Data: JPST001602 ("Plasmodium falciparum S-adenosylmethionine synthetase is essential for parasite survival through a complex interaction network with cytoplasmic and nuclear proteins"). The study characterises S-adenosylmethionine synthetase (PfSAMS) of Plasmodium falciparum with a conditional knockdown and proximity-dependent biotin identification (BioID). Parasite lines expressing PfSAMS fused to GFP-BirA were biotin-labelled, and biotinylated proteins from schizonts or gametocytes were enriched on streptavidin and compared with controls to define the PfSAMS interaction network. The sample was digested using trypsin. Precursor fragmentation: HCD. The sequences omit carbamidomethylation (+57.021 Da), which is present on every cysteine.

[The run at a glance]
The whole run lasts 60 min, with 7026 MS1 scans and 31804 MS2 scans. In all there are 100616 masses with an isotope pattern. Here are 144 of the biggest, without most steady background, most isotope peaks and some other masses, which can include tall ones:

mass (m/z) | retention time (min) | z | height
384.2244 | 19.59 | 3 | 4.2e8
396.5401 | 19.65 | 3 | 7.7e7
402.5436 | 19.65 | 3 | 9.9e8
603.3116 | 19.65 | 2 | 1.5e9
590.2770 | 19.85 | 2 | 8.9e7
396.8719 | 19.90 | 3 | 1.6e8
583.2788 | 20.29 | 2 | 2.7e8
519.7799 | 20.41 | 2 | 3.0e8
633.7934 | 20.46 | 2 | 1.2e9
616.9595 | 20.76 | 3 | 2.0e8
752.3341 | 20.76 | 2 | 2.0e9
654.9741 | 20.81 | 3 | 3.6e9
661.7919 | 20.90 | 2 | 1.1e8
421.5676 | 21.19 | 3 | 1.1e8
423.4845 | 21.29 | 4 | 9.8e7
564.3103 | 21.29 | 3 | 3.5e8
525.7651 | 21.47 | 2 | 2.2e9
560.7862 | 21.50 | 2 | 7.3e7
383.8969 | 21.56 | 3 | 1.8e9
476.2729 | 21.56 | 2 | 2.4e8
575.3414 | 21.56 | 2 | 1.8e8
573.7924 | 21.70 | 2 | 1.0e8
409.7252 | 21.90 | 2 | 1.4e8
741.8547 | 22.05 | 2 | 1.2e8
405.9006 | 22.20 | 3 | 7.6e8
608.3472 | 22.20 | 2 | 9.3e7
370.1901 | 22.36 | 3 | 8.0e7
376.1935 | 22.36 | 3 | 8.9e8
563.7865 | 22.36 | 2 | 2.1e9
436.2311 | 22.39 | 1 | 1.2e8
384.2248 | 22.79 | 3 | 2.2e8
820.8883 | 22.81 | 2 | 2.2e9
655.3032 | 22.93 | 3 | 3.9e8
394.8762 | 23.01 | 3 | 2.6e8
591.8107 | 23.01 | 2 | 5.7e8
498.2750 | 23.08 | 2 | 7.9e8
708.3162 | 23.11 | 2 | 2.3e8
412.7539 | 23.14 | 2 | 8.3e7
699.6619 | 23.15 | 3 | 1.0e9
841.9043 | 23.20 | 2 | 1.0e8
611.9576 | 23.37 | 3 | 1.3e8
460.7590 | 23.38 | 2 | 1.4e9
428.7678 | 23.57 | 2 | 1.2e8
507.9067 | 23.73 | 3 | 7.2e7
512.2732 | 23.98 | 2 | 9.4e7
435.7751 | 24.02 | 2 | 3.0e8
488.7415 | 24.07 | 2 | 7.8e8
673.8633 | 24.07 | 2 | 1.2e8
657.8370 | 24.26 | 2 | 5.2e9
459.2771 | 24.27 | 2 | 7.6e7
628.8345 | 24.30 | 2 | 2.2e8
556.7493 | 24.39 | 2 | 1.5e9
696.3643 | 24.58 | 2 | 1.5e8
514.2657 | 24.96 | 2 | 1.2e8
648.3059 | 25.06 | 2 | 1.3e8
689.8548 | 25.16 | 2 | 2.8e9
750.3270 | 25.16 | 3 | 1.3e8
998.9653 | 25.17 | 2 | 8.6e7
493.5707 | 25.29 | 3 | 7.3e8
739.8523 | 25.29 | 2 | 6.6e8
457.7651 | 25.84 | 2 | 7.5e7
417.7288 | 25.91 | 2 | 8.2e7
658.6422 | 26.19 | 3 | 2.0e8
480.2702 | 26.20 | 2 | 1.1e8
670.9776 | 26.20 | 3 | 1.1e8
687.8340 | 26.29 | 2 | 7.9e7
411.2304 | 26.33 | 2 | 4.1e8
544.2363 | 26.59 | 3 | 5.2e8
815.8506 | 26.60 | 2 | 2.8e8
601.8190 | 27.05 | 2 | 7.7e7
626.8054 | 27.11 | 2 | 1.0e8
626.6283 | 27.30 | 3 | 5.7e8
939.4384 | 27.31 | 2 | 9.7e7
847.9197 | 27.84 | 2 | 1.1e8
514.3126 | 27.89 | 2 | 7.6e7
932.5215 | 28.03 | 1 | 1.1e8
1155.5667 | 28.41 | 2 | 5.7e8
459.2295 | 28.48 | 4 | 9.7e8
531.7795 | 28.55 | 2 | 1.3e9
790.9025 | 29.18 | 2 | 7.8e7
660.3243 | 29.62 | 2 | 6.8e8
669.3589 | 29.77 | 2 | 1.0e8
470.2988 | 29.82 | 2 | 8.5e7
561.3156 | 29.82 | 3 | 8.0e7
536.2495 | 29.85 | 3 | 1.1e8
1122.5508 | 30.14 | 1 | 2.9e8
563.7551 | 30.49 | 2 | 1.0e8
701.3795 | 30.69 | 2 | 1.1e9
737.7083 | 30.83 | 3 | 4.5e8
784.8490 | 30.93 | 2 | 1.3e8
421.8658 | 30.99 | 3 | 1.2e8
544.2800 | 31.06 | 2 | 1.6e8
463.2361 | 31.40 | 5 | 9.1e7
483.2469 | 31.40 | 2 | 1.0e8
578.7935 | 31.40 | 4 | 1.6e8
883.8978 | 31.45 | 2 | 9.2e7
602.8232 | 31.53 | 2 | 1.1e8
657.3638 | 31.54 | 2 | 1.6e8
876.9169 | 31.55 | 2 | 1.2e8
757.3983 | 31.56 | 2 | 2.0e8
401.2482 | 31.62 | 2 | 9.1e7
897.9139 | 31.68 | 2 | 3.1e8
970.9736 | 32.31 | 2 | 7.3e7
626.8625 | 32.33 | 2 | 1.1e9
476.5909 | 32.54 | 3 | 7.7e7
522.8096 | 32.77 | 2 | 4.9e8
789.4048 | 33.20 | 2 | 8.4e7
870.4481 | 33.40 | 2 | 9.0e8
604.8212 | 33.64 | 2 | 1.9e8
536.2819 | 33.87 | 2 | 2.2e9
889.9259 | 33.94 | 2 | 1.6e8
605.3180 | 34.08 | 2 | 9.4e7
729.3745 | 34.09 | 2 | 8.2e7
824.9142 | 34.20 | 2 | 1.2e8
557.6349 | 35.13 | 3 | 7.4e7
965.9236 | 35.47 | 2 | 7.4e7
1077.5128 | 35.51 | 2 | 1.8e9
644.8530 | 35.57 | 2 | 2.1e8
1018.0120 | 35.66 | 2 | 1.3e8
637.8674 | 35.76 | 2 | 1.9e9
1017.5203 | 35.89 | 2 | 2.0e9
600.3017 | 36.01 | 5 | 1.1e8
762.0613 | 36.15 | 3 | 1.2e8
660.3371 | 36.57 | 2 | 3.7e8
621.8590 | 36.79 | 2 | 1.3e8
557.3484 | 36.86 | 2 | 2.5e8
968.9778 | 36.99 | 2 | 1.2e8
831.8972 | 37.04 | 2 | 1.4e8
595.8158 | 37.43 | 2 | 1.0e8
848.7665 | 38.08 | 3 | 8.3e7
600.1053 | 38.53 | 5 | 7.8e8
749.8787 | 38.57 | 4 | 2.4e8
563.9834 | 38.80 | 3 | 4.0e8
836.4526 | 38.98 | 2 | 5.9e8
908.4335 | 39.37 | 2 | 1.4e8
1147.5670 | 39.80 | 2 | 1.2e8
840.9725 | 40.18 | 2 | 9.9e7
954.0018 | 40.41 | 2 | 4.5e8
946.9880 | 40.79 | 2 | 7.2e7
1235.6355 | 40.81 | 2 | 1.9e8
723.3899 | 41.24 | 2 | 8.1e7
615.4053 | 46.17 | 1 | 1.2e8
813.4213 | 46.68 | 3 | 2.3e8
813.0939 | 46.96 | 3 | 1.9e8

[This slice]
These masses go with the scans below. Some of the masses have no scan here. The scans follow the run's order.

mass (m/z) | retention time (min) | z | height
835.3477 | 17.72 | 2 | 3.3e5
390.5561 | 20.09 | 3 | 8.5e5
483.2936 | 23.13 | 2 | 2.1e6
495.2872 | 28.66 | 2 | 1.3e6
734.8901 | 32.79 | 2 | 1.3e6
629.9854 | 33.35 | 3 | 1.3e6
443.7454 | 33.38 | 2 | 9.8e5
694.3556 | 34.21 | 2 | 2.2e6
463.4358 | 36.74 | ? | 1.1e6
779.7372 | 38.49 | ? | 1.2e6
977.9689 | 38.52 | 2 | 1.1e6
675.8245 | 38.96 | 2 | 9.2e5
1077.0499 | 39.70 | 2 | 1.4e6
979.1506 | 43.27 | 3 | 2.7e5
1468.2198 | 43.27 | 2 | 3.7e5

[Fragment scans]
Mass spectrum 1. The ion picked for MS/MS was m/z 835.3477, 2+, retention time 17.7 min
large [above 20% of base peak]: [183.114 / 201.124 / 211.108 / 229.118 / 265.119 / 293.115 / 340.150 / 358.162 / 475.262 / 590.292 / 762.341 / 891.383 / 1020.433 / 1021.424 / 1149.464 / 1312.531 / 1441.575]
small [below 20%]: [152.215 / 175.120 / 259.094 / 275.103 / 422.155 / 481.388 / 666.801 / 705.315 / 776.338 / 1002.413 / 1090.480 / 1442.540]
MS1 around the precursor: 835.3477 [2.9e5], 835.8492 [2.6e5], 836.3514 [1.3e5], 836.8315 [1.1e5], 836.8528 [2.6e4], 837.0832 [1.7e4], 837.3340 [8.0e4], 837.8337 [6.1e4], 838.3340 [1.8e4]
Annotation: 175.120 = y1 +R, 475.262 = y5, 590.292 = y6 +D, 705.315 = y7 +D, 762.341 = y8 +G, 891.383 = y9 +E, 1020.433 = y10 +E, 1149.464 = y11 +E, 1312.531 = y12 +Y, 1441.575 = y13 +E, 229.118 = b2 +EV, 358.162 = b3 +E, 1002.413 = y10-H2O, 211.108 = b2-H2O, 340.150 = b3-H2O, 201.124 = a2, 259.094 = internal EE, 265.119 = internal EY-CO, 275.103 = internal EY-H2O, 293.115 = internal EY, 422.155 = internal EYE
Top hit: EVEYEEEGDDGSGVR
Estimated confidence: confident

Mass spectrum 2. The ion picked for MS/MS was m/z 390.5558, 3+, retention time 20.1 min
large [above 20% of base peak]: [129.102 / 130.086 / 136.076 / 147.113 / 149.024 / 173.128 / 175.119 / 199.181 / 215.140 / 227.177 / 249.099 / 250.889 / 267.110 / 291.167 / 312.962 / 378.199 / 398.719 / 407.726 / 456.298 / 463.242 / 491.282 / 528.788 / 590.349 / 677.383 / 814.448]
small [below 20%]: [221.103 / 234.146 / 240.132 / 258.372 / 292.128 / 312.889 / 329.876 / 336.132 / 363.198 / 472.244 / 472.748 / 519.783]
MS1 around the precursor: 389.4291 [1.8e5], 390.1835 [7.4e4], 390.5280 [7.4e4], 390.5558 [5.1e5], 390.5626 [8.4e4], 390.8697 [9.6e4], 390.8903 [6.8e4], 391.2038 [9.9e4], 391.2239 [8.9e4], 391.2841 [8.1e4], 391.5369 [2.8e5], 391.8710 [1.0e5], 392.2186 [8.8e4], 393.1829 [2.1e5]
Annotation: 147.113 = y1 +K, 234.146 = y2 +S, 291.167 = y3 +G, 378.199 = y4 +S, 491.282 = y5 +L, 590.349 = y6 +V, 677.383 = y7 +S, 814.448 = y8 +H, 407.726 = y8²⁺, 472.244 = y9²⁺ +E, 528.788 = y10²⁺ +L, 227.177 = b2 +IL, 129.102 = y1-H2O, 130.086 = y1-NH3, 398.719 = y8-H2O²⁺, 463.242 = y9-H2O²⁺, 519.783 = y10-H2O²⁺, 199.181 = a2, 249.099 = internal EH-H2O, 267.110 = internal EH, 472.748 = y9²⁺+i
Top hit: ILEHSVLSGSK
Estimated confidence: confident

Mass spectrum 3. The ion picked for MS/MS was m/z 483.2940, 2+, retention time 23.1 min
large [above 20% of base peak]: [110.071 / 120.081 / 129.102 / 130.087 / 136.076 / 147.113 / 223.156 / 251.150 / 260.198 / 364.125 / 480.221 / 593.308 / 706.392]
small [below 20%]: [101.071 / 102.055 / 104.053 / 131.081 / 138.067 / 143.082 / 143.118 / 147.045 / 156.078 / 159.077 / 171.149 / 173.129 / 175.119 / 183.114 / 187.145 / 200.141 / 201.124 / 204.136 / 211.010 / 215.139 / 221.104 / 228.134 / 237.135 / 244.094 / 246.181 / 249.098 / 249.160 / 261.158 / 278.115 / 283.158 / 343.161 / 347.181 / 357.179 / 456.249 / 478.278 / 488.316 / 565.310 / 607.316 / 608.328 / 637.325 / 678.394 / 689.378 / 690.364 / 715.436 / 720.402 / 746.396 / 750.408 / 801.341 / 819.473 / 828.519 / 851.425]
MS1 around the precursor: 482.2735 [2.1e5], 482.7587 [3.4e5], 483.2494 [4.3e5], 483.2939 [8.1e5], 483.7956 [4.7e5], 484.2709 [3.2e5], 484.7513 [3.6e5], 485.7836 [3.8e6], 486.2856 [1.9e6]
Annotation: 147.113 = y1 +K, 246.181 = y2 +V, 715.436 = y6, 828.519 = y7 +I, 251.150 = b2 +HI, 478.278 = b4 +IN, 607.316 = b5 +E, 720.402 = b6 +L, 819.473 = b7 +V, 129.102 = y1-H2O, 130.087 = y1-NH3, 223.156 = a2, 357.179 = internal INE, 456.249 = internal NELV, 102.055 = Imm-E, 110.071 = Imm-H
Top hit: HIINELVK
Estimated confidence: fairly confident

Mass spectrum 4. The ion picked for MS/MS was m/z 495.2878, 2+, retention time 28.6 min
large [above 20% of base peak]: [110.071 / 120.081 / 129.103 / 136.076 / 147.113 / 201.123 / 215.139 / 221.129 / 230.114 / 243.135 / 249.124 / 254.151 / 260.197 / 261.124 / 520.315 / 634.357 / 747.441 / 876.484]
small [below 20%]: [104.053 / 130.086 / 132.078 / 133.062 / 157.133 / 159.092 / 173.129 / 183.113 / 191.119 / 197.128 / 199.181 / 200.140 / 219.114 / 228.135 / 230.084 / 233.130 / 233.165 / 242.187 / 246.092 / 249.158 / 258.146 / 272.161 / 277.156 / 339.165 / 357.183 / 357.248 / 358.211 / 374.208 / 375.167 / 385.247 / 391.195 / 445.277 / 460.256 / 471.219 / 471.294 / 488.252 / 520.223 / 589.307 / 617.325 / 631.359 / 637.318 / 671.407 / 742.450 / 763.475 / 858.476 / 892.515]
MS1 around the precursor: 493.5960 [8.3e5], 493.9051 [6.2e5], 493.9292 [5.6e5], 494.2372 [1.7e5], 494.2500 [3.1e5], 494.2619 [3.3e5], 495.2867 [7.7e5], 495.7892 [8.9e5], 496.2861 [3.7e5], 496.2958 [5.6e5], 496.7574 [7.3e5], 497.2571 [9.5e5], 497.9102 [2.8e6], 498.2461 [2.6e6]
Annotation: 147.113 = y1 +K, 260.197 = y2 +L, 520.315 = y4 +PY, 634.357 = y5 +N, 747.441 = y6 +I, 876.484 = y7 +E, 243.135 = b2 +LE, 129.103 = y1-H2O, 130.086 = y1-NH3, 242.187 = y2-H2O, 617.325 = y5-NH3, 858.476 = y7-H2O, 215.139 = a2, 374.208 = internal PYL, 375.167 = internal NPY, 488.252 = internal INPY, 136.076 = Imm-Y
Top hit: LEINPYLK
Estimated confidence: confident

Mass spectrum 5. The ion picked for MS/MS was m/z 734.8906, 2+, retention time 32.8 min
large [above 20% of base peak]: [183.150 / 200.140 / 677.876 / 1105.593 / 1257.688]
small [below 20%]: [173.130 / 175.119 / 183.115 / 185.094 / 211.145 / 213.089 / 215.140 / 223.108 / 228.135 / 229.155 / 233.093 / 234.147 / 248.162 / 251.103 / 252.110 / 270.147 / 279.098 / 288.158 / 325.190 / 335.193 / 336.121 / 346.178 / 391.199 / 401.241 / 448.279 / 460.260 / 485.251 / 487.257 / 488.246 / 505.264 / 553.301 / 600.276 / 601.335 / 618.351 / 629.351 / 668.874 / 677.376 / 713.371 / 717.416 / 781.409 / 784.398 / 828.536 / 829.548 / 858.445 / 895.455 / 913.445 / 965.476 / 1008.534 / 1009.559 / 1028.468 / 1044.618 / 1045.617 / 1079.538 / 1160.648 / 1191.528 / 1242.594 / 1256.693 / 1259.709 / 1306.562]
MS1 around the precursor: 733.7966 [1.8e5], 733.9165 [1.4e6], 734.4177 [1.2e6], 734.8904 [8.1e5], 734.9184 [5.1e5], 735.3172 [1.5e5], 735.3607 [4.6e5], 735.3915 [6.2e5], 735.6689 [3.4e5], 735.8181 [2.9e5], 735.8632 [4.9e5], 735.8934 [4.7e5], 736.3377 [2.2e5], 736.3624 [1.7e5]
Annotation: 248.162 = y2 +TK, 505.264 = y4 +QE, 618.351 = y5 +I, 781.409 = y6 +Y, 895.455 = y7 +N, 1008.534 = y8 +L, 1105.593 = y9 +P, 553.301 = y9²⁺, 251.103 = b2 +YS, 487.257 = y4-H2O, 601.335 = y10-NH3²⁺, 233.093 = b2-H2O, 346.178 = b3-H2O, 223.108 = a2, 325.190 = internal PLN, 391.199 = internal LNY
Top hit: YSLPLNYIQETK
Estimated confidence: confident
Probably co-isolated: YDYDEAIDYFR (2+, m/z 735.32): 175.119 = y1, 279.098 = b2, 485.251 = y3, 600.276 = y4, 784.398 = y6, 913.445 = y7, 1028.468 = y8, 1191.528 = y9, 1306.562 = y10

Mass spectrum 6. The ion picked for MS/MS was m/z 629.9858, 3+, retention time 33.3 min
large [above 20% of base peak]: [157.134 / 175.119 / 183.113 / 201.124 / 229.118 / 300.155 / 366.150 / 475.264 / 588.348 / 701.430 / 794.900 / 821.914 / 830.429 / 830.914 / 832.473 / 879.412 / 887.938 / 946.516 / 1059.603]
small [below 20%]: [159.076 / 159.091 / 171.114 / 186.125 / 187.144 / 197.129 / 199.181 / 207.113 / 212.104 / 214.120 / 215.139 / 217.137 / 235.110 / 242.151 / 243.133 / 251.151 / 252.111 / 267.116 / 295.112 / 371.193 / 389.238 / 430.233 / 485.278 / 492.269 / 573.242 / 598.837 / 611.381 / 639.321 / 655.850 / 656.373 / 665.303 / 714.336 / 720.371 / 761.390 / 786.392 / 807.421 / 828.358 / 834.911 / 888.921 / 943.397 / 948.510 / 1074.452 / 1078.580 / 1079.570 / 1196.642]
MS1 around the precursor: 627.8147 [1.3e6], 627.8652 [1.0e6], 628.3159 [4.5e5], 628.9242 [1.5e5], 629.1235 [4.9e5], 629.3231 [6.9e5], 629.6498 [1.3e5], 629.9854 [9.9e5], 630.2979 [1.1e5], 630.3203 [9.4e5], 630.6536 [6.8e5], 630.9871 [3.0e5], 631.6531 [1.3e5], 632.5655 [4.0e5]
Annotation: 175.119 = y1 +R, 475.264 = y4 +SNV, 588.348 = y5 +L, 701.430 = y6 +I, 832.473 = y7 +M, 946.516 = y8 +N, 1059.603 = y9 +L, 1196.642 = y10 +H, 598.837 = y10²⁺, 655.850 = y11²⁺ +N, 794.900 = y13²⁺ +YD, 830.429 = y14²⁺ +A, 887.938 = y15²⁺ +D, 229.118 = b2 +LD, 300.155 = b3 +A, 786.392 = y13-NH3²⁺, 821.914 = y14-NH3²⁺, 879.412 = y15-NH3²⁺, 201.124 = a2, 186.125 = internal NV-CO, 207.113 = internal AY-CO, 214.120 = internal NV, 235.110 = internal AY, 251.151 = internal HL, 252.111 = internal NH
Top hit: LDAYDNHLNMILSNVR
Estimated confidence: confident

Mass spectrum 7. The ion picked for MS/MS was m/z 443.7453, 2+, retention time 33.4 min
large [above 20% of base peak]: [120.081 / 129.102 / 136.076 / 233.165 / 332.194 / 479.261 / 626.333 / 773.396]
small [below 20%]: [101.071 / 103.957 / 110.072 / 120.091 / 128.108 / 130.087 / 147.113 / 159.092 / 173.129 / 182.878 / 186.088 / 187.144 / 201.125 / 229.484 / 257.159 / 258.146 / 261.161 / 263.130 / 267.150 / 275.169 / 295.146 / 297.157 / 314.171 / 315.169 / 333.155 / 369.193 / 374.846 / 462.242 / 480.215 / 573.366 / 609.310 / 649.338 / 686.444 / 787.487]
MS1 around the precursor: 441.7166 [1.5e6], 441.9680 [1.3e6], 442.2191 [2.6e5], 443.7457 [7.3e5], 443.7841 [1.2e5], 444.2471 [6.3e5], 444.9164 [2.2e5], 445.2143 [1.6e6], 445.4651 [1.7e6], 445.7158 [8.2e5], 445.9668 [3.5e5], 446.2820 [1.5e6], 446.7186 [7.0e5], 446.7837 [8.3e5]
Annotation: 147.113 = y1 +K, 275.169 = y2 +Q, 332.194 = y3 +G, 479.261 = y4 +F, 626.333 = y5 +F, 773.396 = y6 +F, 261.161 = b2 +IF, 129.102 = y1-H2O, 130.087 = y1-NH3, 257.159 = y2-H2O, 258.146 = y2-NH3, 315.169 = y3-NH3, 462.242 = y4-NH3, 609.310 = y5-NH3, 233.165 = a2, 186.088 = internal GQ, 267.150 = internal FF-CO, 295.146 = internal FF, 333.155 = internal FGQ, 101.071 = Imm-Q, 120.081 = Imm-F
Top hit: IFFFGQK
Estimated confidence: confident

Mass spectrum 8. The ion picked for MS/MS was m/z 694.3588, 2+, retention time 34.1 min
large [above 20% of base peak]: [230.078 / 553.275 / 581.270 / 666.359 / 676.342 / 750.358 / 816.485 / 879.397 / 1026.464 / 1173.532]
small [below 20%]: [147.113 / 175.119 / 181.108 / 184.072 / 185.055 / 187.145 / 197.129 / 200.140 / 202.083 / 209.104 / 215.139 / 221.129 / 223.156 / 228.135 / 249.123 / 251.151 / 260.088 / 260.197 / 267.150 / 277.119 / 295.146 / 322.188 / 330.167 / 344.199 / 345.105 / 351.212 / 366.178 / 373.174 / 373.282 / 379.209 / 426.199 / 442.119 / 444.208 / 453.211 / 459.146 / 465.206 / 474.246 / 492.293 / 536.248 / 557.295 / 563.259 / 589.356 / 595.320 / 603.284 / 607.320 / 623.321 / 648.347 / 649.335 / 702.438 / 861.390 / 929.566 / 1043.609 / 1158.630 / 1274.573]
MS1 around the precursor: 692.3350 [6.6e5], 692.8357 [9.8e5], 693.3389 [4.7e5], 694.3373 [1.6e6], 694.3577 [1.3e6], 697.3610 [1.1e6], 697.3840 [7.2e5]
Annotation: 147.113 = y1 +K, 260.197 = y2 +L, 373.282 = y3 +I, 589.356 = y5 +SE, 702.438 = y6 +I, 816.485 = y7 +N, 929.566 = y8 +I, 1043.609 = y9 +N, 1158.630 = y10 +D, 230.078 = b2 +ND, 345.105 = b3 +D, 459.146 = b4 +N, 442.119 = b4-NH3, 202.083 = a2
Top hit: NDDNINISEILK
Estimated confidence: confident
Probably co-isolated: ITFFEFENGQR (2+, m/z 694.34): 175.119 = y1, 215.139 = b2, 603.284 = y5, 750.358 = y6, 879.397 = y7, 1026.464 = y8, 1173.532 = y9, 1274.573 = y10

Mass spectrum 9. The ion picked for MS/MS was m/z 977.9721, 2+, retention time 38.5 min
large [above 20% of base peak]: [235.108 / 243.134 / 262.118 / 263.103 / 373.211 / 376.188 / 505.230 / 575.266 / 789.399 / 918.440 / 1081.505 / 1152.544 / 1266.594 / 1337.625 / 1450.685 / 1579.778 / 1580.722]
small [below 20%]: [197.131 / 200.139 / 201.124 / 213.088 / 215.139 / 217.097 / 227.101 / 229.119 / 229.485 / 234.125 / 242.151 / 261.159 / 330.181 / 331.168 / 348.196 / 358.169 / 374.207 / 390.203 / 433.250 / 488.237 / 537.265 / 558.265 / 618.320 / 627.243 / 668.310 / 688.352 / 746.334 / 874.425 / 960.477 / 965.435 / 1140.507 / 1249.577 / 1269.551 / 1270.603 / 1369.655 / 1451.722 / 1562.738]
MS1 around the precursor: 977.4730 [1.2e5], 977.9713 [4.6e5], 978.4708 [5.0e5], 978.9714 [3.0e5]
Annotation: 373.211 = y3 +PEK, 488.237 = y4 +D, 575.266 = y5 +S, 688.352 = y6 +L, 789.399 = y7 +T, 918.440 = y8 +E, 1081.505 = y9 +Y, 1152.544 = y10 +A, 1266.594 = y11 +N, 1337.625 = y12 +A, 263.103 = b2 +DF, 376.188 = b3 +I, 505.230 = b4 +E, 618.320 = b5 +I, 874.425 = b8 +ANA, 1562.738 = y14-NH3, 1249.577 = b11-H2O, 235.108 = a2, 348.196 = a3, 201.124 = internal LS, 213.088 = internal DP, 215.139 = internal TL, 227.101 = internal PE, 243.134 = internal IE, 261.159 = internal FI, 390.203 = internal FIE
Top hit: DFIEIANAYETLSDPEK
Estimated confidence: confident

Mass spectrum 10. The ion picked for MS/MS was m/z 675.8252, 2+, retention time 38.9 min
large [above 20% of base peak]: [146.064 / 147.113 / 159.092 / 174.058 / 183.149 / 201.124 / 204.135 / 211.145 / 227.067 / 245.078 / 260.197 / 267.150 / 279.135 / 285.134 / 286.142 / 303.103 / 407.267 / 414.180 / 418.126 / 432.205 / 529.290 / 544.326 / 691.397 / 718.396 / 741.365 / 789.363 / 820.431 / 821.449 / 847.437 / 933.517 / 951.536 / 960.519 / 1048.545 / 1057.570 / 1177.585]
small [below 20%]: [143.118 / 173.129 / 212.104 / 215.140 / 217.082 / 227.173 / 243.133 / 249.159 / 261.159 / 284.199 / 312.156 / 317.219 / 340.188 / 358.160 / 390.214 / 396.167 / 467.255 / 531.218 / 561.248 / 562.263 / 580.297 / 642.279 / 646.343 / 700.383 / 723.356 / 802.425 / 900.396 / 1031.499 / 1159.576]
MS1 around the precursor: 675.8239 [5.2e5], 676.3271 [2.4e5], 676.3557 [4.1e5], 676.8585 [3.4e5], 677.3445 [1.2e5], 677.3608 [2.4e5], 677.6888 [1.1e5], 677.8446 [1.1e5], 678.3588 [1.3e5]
Annotation: 147.113 = y1 +K, 260.197 = y2 +I, 407.267 = y3 +F, 544.326 = y4 +H, 691.397 = y5 +F, 820.431 = y6 +E, 933.517 = y7 +I, 467.255 = y7²⁺, 1048.545 = y8 +D, 1177.585 = y9 +E, 174.058 = b1 +(ac)-M, 303.103 = b2 +E, 418.126 = b3 +D, 531.218 = b4 +I, 802.425 = y6-H2O, 1159.576 = y9-H2O, 580.297 = y9-H2O²⁺, 146.064 = a1, 358.160 = internal EDI, 396.167 = internal EFH-H2O, 414.180 = internal EFH, 432.205 = internal FHF, 561.248 = internal EFHF
Top hit: (ac)-MEDIEFHFIK
Estimated confidence: confident
Probably co-isolated: FFPLESWQIGK (2+, m/z 676.36): 204.135 = y2, 317.219 = y3, 847.437 = y7, 960.519 = y8, 1057.570 = y9

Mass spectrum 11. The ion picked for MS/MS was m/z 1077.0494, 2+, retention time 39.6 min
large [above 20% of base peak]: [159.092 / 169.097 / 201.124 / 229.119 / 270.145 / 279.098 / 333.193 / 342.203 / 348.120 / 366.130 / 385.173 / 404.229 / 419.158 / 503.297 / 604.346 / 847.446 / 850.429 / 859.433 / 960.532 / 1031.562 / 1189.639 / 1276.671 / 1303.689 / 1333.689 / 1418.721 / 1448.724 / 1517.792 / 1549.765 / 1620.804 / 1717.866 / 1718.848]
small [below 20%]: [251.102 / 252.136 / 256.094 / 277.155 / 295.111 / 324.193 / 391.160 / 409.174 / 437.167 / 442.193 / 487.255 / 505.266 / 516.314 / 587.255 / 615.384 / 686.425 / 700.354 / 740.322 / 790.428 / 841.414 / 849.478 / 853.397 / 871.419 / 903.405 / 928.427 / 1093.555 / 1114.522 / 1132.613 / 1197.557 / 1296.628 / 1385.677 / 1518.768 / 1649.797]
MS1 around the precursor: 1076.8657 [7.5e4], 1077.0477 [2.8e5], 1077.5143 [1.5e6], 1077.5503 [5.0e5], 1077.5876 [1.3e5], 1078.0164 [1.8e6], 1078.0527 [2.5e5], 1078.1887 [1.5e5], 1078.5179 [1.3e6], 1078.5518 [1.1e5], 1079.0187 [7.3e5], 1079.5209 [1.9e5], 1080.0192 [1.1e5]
Annotation: 516.314 = y4, 615.384 = y5 +V, 686.425 = y6 +A, 849.478 = y7 +Y, 1093.555 = y9 +DE, 1303.689 = y11 +PI, 1418.721 = y12 +D, 1517.792 = y13 +V, 229.119 = b2 +EV, 342.203 = b3 +I, 505.266 = b4 +Y, 324.193 = b3-H2O, 487.255 = b4-H2O, 201.124 = a2
Top hit: EVIYMVDPIDEYAVQQLK
Estimated confidence: confident

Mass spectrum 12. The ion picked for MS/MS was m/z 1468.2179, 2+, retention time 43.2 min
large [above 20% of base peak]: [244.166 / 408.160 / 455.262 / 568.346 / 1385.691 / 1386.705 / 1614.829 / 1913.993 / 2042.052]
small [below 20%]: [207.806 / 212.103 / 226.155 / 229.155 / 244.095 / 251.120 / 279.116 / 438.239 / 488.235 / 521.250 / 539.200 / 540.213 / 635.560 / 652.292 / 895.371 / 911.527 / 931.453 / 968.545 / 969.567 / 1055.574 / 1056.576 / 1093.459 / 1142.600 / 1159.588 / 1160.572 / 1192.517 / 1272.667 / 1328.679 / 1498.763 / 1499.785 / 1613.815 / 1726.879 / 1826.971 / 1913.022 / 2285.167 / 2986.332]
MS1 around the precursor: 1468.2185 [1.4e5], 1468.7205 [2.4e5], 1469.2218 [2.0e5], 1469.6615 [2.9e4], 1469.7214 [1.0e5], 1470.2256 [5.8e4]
Annotation: 244.166 = y2 +PK, 455.262 = y4 +PN, 568.346 = y5 +I, 911.527 = y8 +PFV, 968.545 = y9 +G, 1055.574 = y10 +S, 1142.600 = y11 +S, 1328.679 = y13 +GE, 1385.691 = y14 +G, 1498.763 = y15 +I, 1613.815 = y16 +D, 1726.879 = y17 +I, 1913.022 = y19 +SV, 279.116 = b2 +MF, 408.160 = b3 +E, 539.200 = b4 +M, 652.292 = b5 +I, 895.371 = b7 +NE, 226.155 = y2-H2O, 438.239 = y4-NH3, 1192.517 = b11-NH3, 251.120 = a2, 212.103 = internal PN, 244.095 = internal NE, 1056.576 = y10+i, 1386.705 = y14+i
Top hit: MFEMINEGASVIDIGGESSGPFVIPNPK
Estimated confidence: confident

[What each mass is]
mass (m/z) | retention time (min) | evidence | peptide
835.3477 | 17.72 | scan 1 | EVEYEEEGDDGSGVR
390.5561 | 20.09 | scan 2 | ILEHSVLSGSK
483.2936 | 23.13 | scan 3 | HIINELVK
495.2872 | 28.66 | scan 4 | LEINPYLK
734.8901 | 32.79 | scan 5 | YSLPLNYIQETK
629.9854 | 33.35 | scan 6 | LDAYDNHLNMILSNVR
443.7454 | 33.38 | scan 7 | IFFFGQK
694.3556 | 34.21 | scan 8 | NDDNINISEILK
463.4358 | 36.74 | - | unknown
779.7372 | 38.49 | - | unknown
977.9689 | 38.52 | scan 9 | DFIEIANAYETLSDPEK
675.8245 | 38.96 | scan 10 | (ac)-MEDIEFHFIK
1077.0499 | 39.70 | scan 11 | EVIYMVDPIDEYAVQQLK
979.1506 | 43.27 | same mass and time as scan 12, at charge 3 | MFEMINEGASVIDIGGESSGPFVIPNPK
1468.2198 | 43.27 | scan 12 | MFEMINEGASVIDIGGESSGPFVIPNPK